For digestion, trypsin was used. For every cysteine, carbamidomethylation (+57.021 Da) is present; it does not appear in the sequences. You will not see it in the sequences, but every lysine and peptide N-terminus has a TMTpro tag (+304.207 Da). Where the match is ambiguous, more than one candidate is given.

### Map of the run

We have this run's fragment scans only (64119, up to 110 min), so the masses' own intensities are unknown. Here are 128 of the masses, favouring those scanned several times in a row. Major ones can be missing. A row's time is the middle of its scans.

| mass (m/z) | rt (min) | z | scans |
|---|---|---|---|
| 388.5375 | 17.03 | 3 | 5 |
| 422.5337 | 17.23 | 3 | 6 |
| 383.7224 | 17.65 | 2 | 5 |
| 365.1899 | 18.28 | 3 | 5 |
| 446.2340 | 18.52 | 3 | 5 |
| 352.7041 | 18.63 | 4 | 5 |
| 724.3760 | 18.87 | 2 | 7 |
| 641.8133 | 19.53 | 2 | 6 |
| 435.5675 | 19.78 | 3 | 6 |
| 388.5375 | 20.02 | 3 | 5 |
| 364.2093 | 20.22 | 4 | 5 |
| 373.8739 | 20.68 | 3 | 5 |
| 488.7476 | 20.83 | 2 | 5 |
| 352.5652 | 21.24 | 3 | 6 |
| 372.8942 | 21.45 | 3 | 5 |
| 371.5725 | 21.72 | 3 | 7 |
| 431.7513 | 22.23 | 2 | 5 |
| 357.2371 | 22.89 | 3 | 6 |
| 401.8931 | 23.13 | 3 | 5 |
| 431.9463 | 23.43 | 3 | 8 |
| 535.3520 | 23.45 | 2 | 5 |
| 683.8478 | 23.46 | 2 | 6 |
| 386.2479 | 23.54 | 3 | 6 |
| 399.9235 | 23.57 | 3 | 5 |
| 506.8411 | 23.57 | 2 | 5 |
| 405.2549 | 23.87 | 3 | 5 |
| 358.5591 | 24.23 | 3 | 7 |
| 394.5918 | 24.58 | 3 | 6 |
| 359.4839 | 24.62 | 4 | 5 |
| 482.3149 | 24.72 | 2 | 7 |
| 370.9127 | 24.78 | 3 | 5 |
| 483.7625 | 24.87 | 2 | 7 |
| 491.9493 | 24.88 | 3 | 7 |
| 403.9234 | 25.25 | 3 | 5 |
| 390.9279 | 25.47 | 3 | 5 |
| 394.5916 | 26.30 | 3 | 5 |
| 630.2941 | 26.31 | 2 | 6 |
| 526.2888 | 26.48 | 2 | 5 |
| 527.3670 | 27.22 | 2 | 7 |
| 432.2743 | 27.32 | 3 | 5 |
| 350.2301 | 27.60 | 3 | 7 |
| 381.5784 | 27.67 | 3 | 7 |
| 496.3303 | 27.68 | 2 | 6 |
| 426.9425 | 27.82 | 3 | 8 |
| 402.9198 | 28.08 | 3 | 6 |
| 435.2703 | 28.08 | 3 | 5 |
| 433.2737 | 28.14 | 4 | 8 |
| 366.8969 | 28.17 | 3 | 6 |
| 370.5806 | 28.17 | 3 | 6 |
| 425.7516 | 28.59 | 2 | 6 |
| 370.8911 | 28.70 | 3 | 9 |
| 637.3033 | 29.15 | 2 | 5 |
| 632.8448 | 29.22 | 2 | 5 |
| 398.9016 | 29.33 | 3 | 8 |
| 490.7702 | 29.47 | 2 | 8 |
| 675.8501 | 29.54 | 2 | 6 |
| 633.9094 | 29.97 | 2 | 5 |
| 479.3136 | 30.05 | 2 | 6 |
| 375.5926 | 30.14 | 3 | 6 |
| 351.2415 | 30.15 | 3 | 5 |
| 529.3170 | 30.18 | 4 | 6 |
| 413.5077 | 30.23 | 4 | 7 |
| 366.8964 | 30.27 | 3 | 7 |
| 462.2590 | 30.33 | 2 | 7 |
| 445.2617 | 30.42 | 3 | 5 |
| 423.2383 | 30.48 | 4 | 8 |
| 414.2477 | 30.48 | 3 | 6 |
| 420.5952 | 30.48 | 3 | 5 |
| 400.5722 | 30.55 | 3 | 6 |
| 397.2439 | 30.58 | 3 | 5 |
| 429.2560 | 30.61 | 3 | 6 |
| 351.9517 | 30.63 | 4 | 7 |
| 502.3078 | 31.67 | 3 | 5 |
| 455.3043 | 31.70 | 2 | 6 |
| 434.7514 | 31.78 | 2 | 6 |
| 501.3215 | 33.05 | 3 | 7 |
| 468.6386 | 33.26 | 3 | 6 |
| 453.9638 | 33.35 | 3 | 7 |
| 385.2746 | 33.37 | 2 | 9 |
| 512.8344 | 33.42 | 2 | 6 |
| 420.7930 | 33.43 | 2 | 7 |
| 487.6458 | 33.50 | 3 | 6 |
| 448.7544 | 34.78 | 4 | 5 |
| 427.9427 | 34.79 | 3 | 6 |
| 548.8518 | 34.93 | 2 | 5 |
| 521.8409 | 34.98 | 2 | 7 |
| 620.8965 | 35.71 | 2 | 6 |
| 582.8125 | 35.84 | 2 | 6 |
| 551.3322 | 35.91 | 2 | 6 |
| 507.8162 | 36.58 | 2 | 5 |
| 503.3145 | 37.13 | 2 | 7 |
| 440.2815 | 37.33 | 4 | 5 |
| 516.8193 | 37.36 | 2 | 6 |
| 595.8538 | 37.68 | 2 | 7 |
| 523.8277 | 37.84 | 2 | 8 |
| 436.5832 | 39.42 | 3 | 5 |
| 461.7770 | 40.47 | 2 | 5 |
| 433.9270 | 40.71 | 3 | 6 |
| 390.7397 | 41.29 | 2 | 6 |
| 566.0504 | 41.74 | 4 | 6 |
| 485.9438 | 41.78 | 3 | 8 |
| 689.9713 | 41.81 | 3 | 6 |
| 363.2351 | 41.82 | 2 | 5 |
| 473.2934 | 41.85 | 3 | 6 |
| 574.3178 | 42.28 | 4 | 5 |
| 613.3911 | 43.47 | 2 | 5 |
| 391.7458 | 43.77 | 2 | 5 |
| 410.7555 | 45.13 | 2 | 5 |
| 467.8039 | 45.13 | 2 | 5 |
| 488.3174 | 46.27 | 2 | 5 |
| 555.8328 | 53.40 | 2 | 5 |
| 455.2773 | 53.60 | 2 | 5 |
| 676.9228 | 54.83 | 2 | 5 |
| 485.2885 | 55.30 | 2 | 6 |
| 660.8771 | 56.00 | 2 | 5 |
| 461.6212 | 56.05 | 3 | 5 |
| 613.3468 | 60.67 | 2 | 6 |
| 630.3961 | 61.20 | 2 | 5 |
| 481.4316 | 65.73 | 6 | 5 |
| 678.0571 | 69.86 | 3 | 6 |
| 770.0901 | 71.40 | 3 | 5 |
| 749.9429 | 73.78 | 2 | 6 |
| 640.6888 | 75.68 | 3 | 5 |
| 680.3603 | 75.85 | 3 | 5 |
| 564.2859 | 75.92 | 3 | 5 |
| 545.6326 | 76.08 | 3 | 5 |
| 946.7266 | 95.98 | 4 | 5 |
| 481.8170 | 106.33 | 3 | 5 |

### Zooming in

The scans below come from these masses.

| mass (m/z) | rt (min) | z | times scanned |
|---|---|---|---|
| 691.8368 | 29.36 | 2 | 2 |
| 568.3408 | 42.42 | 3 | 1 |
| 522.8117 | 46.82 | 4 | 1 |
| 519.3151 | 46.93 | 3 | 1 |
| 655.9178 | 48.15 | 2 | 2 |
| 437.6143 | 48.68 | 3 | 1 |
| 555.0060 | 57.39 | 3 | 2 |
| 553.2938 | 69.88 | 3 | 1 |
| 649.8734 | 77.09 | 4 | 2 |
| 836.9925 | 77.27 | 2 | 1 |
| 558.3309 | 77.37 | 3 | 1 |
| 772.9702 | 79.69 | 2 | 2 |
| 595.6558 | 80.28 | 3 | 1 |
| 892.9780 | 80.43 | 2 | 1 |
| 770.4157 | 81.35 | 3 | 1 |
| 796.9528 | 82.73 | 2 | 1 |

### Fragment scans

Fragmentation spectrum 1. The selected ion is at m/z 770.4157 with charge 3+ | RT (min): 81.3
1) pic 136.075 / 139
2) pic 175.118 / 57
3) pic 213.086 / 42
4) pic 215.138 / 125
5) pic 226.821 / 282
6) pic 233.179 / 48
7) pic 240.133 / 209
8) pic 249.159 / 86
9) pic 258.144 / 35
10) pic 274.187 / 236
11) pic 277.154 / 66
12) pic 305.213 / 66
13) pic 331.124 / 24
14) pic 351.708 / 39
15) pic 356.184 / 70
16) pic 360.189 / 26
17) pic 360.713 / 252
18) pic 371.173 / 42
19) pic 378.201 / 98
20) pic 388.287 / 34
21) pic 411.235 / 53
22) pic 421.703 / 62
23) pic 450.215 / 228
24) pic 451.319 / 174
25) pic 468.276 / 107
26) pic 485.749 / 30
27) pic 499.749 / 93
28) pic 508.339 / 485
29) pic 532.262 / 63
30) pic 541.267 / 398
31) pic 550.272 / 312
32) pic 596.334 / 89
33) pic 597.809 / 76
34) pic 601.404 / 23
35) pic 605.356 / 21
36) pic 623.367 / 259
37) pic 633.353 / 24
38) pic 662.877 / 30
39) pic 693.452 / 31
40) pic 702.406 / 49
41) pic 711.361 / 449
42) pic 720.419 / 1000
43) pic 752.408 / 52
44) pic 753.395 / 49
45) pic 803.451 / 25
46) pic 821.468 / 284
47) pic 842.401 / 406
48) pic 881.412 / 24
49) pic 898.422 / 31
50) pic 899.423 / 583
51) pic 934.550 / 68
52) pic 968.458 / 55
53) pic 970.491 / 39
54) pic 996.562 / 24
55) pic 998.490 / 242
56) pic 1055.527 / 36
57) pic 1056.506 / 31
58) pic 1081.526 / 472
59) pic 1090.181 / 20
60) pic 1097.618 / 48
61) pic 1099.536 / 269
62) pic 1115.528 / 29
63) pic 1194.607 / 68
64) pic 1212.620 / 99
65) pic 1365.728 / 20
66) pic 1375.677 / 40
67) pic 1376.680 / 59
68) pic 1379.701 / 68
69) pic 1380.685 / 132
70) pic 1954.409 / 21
Assignment: YQDMGVTIYLTPDGK [secure]
Interpreted peaks: 720.42 -> y4, 899.42 -> b5, 508.34 -> y2, 1081.53 -> b7-H2O, 711.36 -> b3, 842.40 -> b4, 821.47 -> y5, 1099.54 -> b7, 623.37 -> y3, 360.71 -> y4++, 998.49 -> b6, 240.13 -> internal GVT-H2O, 451.32 -> y1, 136.08 -> imm. Y, 215.14 -> internal TI, 468.28 -> b1, 1212.62 -> b8, 378.20 -> internal TIY, 596.33 -> b2, 249.16 -> internal IY-CO, 934.55 -> y6, 1194.61 -> b8-H2O, 305.21 -> cleaved tag, 277.15 -> internal IY, 1376.68 -> b9 M+1, 411.24 -> y5++, 702.41 -> y4-H2O, 1097.62 -> y7, 213.09 -> internal PD, 1375.68 -> b9, 970.49 -> a6, 351.71 -> y4-H2O++, 258.14 -> internal GVT, 360.19 -> internal TIY-H2O, 803.45 -> y5-H2O, 881.41 -> b5-H2O, 605.36 -> y3-H2O

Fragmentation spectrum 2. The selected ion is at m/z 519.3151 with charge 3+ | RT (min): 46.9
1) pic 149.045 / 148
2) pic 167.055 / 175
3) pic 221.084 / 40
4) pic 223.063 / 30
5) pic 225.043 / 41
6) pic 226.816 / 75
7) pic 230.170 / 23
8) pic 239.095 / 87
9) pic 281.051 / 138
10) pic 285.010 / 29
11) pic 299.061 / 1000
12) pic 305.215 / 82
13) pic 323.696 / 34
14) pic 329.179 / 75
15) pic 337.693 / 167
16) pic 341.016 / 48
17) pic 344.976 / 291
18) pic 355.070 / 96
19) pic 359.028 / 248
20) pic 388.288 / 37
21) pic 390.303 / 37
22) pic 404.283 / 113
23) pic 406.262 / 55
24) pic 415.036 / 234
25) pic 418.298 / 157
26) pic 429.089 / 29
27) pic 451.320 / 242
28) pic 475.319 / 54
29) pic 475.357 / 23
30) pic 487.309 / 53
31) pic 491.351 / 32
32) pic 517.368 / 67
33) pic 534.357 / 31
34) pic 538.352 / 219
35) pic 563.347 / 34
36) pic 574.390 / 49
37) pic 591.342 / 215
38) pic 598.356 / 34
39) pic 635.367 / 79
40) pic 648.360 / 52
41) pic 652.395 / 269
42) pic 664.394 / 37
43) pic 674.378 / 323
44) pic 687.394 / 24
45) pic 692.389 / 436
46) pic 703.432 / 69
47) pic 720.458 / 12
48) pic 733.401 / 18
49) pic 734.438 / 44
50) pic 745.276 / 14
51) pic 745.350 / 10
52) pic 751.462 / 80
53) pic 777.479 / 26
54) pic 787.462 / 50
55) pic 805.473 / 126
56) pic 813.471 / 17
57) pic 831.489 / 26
Assignment: TNATIVNSK [secure]
Interpreted peaks: 692.39 -> b4, 674.38 -> b4-H2O, 652.40 -> y3, 451.32 -> y1, 538.35 -> y2, 591.34 -> b3, 805.47 -> b5, 305.22 -> cleaved tag, 751.46 -> y4, 635.37 -> y3-NH3, 406.26 -> b1, 787.46 -> b5-H2O, 734.44 -> y4-NH3, 664.39 -> a4, 563.35 -> a3, 777.48 -> a5

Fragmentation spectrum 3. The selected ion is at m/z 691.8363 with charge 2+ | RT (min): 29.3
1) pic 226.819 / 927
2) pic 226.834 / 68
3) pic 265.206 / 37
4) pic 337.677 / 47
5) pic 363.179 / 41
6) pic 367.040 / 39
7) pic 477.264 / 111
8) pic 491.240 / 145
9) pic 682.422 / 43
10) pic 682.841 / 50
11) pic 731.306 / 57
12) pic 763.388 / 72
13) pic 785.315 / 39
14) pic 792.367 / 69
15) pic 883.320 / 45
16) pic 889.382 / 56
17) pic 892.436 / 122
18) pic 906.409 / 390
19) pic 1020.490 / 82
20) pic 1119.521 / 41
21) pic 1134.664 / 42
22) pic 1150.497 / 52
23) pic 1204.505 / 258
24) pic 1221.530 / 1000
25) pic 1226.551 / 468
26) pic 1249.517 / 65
Assignment: GDNTAEQMGR [secure]
Interpreted peaks: 906.41 -> y8, 491.24 -> y4, 892.44 -> b6, 477.26 -> b2, 1020.49 -> b7, 763.39 -> b5, 792.37 -> y7, 889.38 -> y8-NH3, 363.18 -> y3

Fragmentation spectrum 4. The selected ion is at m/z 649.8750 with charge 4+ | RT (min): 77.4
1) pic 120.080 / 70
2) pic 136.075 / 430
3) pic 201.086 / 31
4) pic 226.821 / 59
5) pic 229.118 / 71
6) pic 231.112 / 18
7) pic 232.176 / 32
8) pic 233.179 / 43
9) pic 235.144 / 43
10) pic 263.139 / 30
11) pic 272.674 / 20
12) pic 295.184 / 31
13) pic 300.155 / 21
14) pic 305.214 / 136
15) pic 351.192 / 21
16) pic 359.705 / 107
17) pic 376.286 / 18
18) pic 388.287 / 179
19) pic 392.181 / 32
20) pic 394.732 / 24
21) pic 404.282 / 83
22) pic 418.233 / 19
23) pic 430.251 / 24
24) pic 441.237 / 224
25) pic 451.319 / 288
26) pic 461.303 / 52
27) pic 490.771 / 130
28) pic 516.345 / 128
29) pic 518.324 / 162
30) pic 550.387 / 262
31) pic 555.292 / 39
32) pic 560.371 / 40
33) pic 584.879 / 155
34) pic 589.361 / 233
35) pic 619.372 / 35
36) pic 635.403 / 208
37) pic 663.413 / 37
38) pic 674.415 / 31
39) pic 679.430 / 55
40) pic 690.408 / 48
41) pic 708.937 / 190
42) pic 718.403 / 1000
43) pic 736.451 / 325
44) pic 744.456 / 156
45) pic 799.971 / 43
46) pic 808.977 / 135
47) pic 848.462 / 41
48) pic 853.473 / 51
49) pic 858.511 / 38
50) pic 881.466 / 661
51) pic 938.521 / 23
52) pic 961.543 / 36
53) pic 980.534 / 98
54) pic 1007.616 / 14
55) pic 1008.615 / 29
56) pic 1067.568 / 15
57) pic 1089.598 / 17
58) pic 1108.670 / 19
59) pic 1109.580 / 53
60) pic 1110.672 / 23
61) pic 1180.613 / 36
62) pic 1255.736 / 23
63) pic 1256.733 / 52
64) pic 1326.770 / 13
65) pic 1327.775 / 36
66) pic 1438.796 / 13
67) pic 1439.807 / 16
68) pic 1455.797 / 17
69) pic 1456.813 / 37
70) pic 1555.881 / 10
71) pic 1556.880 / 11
Assignment: VNAEYVEAFTKGEVK [secure]
Interpreted peaks: 718.40 -> b4, 881.47 -> b5, 136.08 -> imm. Y, 736.45 -> y4, 451.32 -> y1, 550.39 -> y2, 589.36 -> b3, 635.40 -> y6++, 708.94 -> y7++, 518.32 -> b2, 744.46 -> y8++, 584.88 -> y5++, 305.21 -> cleaved tag, 808.98 -> y9++, 980.53 -> b6, 404.28 -> b1, 229.12 -> internal VE, 120.08 -> imm. F, 679.43 -> y3, 1109.58 -> b7, 853.47 -> a5, 690.41 -> a4, 235.14 -> internal YV-CO, 799.97 -> y9-H2O++, 858.51 -> y10++, 1180.61 -> b8, 619.37 -> internal KGE, 392.18 -> internal EYV, 201.09 -> internal AE, 263.14 -> internal YV, 300.16 -> internal VEA, 376.29 -> a1

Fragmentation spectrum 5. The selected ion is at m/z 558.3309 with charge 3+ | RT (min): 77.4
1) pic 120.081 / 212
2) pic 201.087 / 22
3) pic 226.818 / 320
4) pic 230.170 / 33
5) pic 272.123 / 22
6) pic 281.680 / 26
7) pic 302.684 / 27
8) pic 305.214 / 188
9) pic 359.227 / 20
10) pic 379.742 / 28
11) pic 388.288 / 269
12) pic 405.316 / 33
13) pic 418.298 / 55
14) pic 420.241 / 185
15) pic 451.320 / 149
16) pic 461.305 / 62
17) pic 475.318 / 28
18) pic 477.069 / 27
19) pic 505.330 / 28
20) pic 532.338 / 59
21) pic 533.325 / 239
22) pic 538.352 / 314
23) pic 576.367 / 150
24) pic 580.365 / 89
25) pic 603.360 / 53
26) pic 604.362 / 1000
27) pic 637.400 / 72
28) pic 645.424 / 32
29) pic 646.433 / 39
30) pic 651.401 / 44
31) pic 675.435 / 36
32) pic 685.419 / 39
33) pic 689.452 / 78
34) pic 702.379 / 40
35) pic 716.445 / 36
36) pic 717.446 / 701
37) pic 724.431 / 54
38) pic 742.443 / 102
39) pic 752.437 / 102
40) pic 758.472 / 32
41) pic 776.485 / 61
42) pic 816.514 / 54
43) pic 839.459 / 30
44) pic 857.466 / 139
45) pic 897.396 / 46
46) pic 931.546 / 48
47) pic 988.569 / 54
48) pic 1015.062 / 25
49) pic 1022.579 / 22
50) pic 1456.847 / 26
Assignment: DIALVDGFKS [secure]
Interpreted peaks: 604.36 -> b3, 717.45 -> b4, 538.35 -> y2, 533.33 -> b2, 120.08 -> imm. F, 305.21 -> cleaved tag, 420.24 -> b1, 576.37 -> a3, 857.47 -> y5, 742.44 -> y4, 689.45 -> a4, 637.40 -> internal GFK, 816.51 -> b5, 988.57 -> b7, 724.43 -> y4-H2O, 931.55 -> b6, 685.42 -> y3, 839.46 -> y5-H2O, 505.33 -> a2, 272.12 -> internal VDG

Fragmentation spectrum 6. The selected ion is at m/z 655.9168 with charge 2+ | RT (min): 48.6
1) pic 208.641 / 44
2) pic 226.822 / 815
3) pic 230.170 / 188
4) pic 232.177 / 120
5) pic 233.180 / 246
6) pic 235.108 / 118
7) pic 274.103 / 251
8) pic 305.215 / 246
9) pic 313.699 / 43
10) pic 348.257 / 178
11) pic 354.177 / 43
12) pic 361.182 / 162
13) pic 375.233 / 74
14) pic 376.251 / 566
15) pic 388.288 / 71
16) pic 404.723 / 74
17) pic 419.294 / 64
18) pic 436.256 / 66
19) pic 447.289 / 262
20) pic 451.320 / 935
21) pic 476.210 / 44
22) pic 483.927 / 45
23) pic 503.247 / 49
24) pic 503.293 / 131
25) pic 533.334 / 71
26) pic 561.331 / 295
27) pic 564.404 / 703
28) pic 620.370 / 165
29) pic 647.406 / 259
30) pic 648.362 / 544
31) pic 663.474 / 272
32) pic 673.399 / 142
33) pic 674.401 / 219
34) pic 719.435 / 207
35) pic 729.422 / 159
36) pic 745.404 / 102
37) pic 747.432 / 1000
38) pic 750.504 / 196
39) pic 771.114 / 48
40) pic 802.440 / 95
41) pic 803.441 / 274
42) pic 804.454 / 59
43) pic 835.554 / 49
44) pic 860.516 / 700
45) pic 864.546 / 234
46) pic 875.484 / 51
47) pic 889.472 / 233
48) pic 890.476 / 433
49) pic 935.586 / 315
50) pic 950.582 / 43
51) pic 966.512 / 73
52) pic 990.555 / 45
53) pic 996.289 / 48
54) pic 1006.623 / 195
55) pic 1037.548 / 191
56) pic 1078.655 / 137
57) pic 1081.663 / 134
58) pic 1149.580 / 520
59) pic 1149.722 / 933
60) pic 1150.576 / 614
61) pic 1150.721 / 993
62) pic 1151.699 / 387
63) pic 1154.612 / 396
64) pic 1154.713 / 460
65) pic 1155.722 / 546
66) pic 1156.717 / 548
Assignment: AANSVIK [secure]
Interpreted peaks: 747.43 -> b5, 451.32 -> y1, 564.40 -> y2, 860.52 -> b6, 376.25 -> b1, 648.36 -> b4, 935.59 -> y6, 561.33 -> b3, 663.47 -> y3, 447.29 -> b2, 647.41 -> parent-NH3++, 305.22 -> cleaved tag, 864.55 -> y5, 719.44 -> a5, 750.50 -> y4, 348.26 -> a1, 620.37 -> a4, 729.42 -> b5-H2O, 533.33 -> a3, 419.29 -> a2

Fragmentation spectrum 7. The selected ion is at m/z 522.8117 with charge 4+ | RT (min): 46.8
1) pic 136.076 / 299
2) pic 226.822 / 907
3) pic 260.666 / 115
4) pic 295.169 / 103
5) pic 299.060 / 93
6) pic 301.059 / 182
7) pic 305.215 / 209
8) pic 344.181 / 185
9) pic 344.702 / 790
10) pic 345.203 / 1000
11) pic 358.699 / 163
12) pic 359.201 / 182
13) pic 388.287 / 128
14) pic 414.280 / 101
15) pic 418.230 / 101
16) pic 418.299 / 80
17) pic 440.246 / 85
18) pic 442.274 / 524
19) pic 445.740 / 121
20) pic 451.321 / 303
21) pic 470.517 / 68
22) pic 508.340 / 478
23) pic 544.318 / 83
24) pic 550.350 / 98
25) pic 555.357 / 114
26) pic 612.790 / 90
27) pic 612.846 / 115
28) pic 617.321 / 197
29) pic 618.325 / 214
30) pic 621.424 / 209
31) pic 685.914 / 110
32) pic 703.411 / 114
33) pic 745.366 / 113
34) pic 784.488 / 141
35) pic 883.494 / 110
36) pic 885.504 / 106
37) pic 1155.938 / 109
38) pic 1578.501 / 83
Assignment: HIYGDVEKSK [probable]
Interpreted peaks: 442.27 -> b1, 451.32 -> y1, 136.08 -> imm. Y, 305.22 -> cleaved tag, 445.74 -> b5++, 555.36 -> b2, 685.91 -> y7++, 414.28 -> a1, 550.35 -> y4++

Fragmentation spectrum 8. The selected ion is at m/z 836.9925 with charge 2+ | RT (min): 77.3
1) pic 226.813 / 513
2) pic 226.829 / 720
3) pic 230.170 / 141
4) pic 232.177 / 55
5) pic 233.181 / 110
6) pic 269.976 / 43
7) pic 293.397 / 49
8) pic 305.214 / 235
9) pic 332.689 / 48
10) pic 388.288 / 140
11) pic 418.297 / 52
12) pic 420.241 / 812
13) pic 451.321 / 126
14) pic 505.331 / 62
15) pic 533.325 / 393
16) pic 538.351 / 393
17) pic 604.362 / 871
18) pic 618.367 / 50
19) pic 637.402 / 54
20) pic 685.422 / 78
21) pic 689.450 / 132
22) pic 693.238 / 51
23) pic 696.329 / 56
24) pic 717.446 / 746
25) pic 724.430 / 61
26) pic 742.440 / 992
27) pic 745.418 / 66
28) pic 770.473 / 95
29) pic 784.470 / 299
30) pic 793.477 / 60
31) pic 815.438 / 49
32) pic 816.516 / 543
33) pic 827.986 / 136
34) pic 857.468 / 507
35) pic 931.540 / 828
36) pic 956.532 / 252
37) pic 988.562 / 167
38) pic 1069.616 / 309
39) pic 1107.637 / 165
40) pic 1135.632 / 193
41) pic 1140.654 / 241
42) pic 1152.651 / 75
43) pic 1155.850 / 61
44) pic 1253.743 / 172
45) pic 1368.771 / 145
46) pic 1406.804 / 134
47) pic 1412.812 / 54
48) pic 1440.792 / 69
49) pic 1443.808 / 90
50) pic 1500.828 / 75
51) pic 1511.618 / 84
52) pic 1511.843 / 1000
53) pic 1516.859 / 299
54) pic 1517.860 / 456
Same neutral mass as scan 5, in a different charge state and at about the same time. The peaks in common include that scan's b4, b5, b6, b7, y2, y3, y4 and y5.
Assignment: DIALVDGFKS [secure]
Interpreted peaks: 742.44 -> y4, 604.36 -> b3, 931.54 -> b6, 420.24 -> b1, 717.45 -> b4, 816.52 -> b5, 857.47 -> y5, 533.33 -> b2, 538.35 -> y2, 1069.62 -> y7, 784.47 -> b9++, 956.53 -> y6, 1140.65 -> y8, 305.21 -> cleaved tag, 1135.63 -> b8, 1253.74 -> y9, 988.56 -> b7, 1107.64 -> a8, 827.99 -> parent-H2O++, 689.45 -> a4, 685.42 -> y3, 505.33 -> a2, 724.43 -> y4-H2O, 637.40 -> internal GFK, 618.37 -> y9-H2O++

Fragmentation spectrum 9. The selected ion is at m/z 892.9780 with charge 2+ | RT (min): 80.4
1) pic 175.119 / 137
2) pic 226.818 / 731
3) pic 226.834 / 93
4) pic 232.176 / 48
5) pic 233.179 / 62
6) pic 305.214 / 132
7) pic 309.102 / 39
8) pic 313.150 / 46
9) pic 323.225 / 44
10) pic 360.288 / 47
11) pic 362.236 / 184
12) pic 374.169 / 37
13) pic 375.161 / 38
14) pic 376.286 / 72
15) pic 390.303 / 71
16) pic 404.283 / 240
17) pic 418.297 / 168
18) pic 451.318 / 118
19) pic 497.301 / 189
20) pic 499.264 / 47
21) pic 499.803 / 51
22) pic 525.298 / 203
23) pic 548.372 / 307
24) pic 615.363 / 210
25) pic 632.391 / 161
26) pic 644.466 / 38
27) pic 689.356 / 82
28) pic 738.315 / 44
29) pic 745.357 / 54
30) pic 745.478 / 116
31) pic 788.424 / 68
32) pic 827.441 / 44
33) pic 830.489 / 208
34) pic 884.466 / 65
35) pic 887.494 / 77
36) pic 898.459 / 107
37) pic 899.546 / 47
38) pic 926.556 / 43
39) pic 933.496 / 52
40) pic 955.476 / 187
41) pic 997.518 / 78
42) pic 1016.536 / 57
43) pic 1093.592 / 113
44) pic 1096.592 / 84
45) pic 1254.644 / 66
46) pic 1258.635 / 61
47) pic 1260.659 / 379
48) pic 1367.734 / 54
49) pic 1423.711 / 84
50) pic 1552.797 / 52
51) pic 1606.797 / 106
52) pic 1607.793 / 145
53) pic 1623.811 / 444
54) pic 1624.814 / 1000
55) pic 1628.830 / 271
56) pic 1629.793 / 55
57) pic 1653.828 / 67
Assignment: GYPFEVVLSGQER [secure]
Interpreted peaks: 1260.66 -> y11, 525.30 -> b2, 497.30 -> a2, 362.24 -> b1, 175.12 -> y1, 305.21 -> cleaved tag, 898.46 -> b5, 1096.59 -> b7, 1423.71 -> y12, 689.36 -> y6, 997.52 -> b6, 887.49 -> y8, 788.42 -> y7, 884.47 -> parent-NH3++, 1016.54 -> y9, 374.17 -> internal PFE
Looks chimeric with: LIIQGEPDMPIVR [z=2] - 615.36 -> y5, 644.47 -> b3, 827.44 -> y7, 1254.64 -> y11, 1367.73 -> y12

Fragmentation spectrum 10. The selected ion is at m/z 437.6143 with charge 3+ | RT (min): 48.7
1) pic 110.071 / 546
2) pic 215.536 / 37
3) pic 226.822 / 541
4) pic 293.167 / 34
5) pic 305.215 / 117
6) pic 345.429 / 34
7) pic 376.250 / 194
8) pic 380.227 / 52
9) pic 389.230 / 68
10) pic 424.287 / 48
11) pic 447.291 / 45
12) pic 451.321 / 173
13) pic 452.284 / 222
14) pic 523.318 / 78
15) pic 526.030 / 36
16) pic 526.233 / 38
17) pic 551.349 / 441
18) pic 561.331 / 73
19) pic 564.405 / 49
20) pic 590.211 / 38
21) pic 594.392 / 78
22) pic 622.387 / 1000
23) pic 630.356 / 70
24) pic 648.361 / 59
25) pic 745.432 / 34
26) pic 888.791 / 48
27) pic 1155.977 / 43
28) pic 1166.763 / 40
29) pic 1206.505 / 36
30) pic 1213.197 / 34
Same neutral mass as scan 6, at another charge and at about the same time. Shared peaks include scan 6's b1, b2, b3, b4, y1 and y2.
Assignment: AANSVIK [secure]
Interpreted peaks: 376.25 -> b1, 451.32 -> y1, 305.22 -> cleaved tag, 561.33 -> b3, 630.36 -> b4-H2O, 648.36 -> b4, 564.41 -> y2, 447.29 -> b2

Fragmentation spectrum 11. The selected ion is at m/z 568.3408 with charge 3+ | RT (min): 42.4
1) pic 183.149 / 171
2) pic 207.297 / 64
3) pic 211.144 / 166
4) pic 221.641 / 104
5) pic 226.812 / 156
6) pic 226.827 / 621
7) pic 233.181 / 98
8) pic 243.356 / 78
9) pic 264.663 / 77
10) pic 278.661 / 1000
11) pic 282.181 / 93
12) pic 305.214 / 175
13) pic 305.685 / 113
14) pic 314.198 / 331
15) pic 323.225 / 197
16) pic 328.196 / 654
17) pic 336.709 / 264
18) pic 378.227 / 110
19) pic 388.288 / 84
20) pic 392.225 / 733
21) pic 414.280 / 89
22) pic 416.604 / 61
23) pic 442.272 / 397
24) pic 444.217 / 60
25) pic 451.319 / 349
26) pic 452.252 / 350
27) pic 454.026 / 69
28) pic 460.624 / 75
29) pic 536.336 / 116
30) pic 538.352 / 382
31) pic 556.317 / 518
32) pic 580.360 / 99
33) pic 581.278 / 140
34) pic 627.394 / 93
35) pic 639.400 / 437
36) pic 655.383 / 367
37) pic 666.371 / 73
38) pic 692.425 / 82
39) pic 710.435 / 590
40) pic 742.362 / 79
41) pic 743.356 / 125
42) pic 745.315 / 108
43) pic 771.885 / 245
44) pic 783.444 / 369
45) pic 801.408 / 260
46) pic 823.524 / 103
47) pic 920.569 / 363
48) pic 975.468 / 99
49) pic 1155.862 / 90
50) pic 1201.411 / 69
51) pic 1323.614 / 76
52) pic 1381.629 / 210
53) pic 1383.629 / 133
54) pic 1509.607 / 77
Assignment: HNVQPLATSK [secure]
Interpreted peaks: 278.66 -> b2++, 392.23 -> b4++, 328.20 -> b3++, 710.44 -> y4, 556.32 -> b2, 639.40 -> y3, 442.27 -> b1, 538.35 -> y2, 783.44 -> b4, 655.38 -> b3, 920.57 -> y6, 451.32 -> y1, 305.21 -> cleaved tag, 183.15 -> internal PL-CO, 211.14 -> internal PL, 221.64 -> b1++, 823.52 -> y5, 282.18 -> internal PLA, 627.39 -> a3, 414.28 -> a1, 692.43 -> y4-H2O

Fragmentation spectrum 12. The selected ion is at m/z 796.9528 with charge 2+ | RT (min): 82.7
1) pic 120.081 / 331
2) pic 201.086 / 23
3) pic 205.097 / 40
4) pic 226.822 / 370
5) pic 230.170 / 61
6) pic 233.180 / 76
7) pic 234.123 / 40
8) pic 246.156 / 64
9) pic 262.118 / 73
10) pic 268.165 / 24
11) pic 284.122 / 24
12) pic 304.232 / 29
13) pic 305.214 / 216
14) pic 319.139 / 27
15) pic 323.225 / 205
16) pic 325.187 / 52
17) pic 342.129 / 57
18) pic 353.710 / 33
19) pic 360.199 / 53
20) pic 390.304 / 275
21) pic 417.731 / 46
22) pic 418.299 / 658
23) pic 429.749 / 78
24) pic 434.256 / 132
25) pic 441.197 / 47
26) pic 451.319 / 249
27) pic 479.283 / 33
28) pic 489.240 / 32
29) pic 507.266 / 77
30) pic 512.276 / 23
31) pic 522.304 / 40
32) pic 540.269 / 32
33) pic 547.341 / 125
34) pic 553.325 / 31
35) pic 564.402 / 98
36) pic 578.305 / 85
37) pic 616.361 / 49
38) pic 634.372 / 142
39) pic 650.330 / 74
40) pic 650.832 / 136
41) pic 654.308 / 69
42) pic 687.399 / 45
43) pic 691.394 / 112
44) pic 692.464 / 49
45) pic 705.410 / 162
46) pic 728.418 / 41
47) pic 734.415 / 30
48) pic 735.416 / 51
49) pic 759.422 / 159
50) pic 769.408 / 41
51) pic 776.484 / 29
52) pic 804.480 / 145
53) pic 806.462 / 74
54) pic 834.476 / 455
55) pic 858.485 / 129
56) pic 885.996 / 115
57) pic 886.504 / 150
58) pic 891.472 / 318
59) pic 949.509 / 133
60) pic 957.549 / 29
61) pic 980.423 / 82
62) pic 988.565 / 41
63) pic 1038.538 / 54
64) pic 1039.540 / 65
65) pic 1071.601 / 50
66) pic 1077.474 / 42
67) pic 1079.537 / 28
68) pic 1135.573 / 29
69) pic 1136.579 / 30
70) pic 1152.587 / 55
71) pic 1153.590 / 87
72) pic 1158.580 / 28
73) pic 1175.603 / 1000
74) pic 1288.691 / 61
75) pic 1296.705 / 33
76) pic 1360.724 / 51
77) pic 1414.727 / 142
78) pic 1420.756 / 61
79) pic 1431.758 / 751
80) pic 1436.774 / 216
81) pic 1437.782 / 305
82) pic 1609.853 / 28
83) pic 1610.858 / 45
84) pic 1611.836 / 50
Assignment: LPEDVVNYIAR [secure]
Interpreted peaks: 1175.60 -> y10, 418.30 -> b1, 834.48 -> y7, 390.30 -> a1, 305.21 -> cleaved tag, 759.42 -> b4, 949.51 -> y8, 858.49 -> b5, 654.31 -> internal PEDVVN, 246.16 -> y2, 342.13 -> internal PED, 735.42 -> y6, 1071.60 -> b7, 441.20 -> internal PEDV, 522.30 -> y4, 540.27 -> internal PEDVV, 957.55 -> b6, 1158.58 -> y10-NH3

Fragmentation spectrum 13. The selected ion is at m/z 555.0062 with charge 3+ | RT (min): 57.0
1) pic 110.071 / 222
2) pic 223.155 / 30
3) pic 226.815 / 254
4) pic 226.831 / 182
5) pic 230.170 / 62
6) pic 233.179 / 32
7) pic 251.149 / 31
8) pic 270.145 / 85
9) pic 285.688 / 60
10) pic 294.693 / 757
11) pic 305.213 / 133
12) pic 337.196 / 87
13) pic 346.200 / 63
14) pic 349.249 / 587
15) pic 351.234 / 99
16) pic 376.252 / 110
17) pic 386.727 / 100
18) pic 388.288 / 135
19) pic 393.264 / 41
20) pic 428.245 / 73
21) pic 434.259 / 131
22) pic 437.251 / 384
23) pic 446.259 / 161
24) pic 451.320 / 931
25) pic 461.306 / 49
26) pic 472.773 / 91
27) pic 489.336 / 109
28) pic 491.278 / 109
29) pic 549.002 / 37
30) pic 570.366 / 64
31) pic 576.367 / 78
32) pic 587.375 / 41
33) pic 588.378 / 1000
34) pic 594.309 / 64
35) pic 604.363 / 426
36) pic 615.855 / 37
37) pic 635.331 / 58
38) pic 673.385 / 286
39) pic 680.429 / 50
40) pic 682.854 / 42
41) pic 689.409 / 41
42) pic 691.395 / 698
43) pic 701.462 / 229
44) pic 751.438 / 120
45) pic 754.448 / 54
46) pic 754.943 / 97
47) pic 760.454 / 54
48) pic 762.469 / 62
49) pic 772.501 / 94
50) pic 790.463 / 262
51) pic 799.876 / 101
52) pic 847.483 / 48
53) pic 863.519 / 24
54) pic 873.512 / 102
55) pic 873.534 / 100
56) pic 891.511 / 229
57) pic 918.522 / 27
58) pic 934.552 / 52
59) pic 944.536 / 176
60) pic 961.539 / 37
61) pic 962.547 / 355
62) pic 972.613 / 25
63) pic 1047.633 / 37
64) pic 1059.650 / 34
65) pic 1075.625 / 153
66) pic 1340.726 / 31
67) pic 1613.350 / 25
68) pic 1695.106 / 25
Assignment: EGLSVTAIHK [secure]
Interpreted peaks: 588.38 -> y2, 451.32 -> y1, 294.69 -> y2++, 691.40 -> b4, 604.36 -> b3, 962.55 -> b7, 673.39 -> b4-H2O, 790.46 -> b5, 891.51 -> b6, 701.46 -> y3, 110.07 -> imm. H, 944.54 -> b7-H2O, 1075.63 -> b8, 305.21 -> cleaved tag, 434.26 -> b1, 491.28 -> b2, 351.23 -> y3++, 772.50 -> y4, 576.37 -> a3, 570.37 -> y2-H2O, 762.47 -> a5, 934.55 -> a7, 549.00 -> parent-H2O+++, 1047.63 -> a8, 1059.65 -> y7, 251.15 -> internal IH, 223.16 -> internal IH-CO, 972.61 -> y6, 863.52 -> a6

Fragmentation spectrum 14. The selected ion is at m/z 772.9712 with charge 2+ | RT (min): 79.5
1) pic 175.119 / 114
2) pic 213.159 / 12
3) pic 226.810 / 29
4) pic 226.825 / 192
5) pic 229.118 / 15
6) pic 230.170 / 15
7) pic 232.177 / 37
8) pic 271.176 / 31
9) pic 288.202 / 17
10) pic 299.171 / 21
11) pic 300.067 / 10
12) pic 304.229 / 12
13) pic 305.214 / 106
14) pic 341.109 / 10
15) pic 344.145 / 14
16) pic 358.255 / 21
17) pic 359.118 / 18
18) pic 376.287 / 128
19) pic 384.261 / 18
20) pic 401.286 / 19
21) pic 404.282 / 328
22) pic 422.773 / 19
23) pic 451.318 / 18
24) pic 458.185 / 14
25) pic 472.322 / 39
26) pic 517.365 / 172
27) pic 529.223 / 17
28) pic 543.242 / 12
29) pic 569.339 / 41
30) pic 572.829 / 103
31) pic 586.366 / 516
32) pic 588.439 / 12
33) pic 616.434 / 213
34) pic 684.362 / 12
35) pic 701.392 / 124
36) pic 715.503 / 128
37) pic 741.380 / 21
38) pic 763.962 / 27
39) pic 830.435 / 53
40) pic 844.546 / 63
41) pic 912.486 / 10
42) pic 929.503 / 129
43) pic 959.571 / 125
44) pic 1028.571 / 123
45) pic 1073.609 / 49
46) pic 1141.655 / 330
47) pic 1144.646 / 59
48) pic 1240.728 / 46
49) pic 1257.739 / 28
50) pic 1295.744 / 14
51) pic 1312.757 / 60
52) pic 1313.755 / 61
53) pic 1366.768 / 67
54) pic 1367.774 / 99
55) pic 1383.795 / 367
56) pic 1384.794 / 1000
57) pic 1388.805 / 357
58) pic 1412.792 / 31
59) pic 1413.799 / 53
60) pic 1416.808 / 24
Assignment: VLVVEDNALLR [secure]
Interpreted peaks: 586.37 -> y5, 1141.66 -> y10, 404.28 -> b1, 616.43 -> b3, 517.37 -> b2, 929.50 -> y8, 376.29 -> a1, 715.50 -> b4, 959.57 -> b6, 701.39 -> y6, 1028.57 -> y9, 175.12 -> y1, 305.21 -> cleaved tag, 844.55 -> b5, 1144.65 -> b8, 830.44 -> y7, 1073.61 -> b7, 569.34 -> y5-NH3, 472.32 -> y4, 271.18 -> y2-NH3, 1257.74 -> b9, 763.96 -> parent-H2O++, 299.17 -> internal NAL, 401.29 -> y3, 384.26 -> y3-NH3, 359.12 -> internal EDN, 288.20 -> y2, 229.12 -> internal VE, 458.19 -> internal VEDN, 344.15 -> internal VED, 684.36 -> y6-NH3, 213.16 -> internal LV, 588.44 -> a3, 341.11 -> internal EDN-H2O

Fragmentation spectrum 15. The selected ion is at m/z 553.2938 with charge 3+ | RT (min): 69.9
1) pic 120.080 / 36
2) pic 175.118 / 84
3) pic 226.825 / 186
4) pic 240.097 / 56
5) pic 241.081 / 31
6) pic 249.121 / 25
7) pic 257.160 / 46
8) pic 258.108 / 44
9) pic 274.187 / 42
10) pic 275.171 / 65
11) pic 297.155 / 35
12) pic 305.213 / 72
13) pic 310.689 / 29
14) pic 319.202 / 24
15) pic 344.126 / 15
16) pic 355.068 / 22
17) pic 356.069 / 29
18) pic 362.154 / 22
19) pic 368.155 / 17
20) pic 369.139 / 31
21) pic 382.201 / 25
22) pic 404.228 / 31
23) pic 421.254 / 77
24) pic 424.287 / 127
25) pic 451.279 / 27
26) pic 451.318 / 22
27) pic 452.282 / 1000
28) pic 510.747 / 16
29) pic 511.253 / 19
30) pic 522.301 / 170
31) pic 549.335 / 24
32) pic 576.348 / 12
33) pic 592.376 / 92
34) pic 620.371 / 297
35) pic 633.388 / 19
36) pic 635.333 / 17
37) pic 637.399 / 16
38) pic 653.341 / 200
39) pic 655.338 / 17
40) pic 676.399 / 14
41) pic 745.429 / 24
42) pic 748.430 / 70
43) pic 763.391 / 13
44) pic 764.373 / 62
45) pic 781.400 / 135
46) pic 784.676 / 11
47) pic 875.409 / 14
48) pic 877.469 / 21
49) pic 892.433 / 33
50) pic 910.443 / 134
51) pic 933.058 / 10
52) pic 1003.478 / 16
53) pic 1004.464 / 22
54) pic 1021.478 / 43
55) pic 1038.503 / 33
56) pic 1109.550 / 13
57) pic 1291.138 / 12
Assignment: FPAQEQMTFVR [secure]
Interpreted peaks: 452.28 -> b1, 620.37 -> b3, 653.34 -> y5, 522.30 -> y4, 781.40 -> y6, 910.44 -> y7, 424.29 -> a1, 592.38 -> a3, 175.12 -> y1, 421.25 -> y3, 305.21 -> cleaved tag, 748.43 -> b4, 764.37 -> y6-NH3, 240.10 -> internal QE-H2O, 257.16 -> y2-NH3, 258.11 -> internal QE, 1021.48 -> y8-NH3, 274.19 -> y2, 120.08 -> imm. F, 297.16 -> internal PAQ, 892.43 -> y7-H2O, 1038.50 -> y8, 404.23 -> y3-NH3, 382.20 -> y6-H2O++, 249.12 -> internal TF, 549.34 -> b2, 877.47 -> b5, 511.25 -> y8-H2O++ M+1, 635.33 -> y5-H2O, 510.75 -> y8-H2O++, 763.39 -> y6-H2O

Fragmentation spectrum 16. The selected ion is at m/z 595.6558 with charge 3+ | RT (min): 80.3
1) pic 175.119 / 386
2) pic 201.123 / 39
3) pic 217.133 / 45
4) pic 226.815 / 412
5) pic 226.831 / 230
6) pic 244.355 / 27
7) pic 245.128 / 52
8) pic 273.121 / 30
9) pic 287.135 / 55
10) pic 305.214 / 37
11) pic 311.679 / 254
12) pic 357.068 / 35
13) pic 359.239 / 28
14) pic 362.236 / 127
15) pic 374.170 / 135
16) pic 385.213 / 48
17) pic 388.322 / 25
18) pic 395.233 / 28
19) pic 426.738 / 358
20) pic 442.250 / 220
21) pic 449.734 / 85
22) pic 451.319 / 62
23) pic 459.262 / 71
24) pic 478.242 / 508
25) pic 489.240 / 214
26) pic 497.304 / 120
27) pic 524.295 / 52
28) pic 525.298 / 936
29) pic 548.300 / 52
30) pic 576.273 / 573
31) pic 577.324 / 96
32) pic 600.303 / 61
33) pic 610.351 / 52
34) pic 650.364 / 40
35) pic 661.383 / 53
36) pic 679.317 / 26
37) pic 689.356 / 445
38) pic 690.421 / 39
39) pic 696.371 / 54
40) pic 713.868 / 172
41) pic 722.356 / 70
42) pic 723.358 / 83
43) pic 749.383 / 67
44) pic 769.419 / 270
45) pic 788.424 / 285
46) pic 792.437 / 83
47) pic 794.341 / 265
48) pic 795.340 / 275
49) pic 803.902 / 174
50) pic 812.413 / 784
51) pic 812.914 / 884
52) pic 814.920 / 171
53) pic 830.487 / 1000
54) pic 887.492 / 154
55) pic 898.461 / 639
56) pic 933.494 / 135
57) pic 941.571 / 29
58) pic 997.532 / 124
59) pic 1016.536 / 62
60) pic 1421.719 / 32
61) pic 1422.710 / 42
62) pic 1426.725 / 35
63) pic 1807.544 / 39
The same neutral mass as scan 9, at another charge and at about the same time. Recurring here: that scan's b2, b5, b6, y1, y6, y7, y8 and y9.
Assignment: GYPFEVVLSGQER [secure]
Interpreted peaks: 525.30 -> b2, 898.46 -> b5, 576.27 -> y5, 689.36 -> y6, 175.12 -> y1, 788.42 -> y7, 769.42 -> b4, 489.24 -> y4, 887.49 -> y8, 374.17 -> internal PFE, 362.24 -> b1, 997.53 -> b6, 497.30 -> a2, 1016.54 -> y9, 287.14 -> y2-NH3, 305.21 -> cleaved tag, 273.12 -> internal SGQ

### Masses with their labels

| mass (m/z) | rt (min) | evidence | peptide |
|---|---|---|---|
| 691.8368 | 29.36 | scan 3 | GDNTAEQMGR |
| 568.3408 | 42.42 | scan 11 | HNVQPLATSK |
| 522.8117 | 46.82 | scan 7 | HIYGDVEKSK |
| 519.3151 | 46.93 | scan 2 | TNATIVNSK |
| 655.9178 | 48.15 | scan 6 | AANSVIK |
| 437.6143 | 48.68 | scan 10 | AANSVIK |
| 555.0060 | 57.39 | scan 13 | EGLSVTAIHK |
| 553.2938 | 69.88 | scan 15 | FPAQEQMTFVR |
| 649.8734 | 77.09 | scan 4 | VNAEYVEAFTKGEVK |
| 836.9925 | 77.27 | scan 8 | DIALVDGFKS |
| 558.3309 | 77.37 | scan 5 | DIALVDGFKS |
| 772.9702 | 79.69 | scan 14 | VLVVEDNALLR |
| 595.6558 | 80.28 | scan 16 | GYPFEVVLSGQER |
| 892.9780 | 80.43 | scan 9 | GYPFEVVLSGQER |
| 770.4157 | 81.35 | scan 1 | YQDMGVTIYLTPDGK |
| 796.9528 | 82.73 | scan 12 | LPEDVVNYIAR |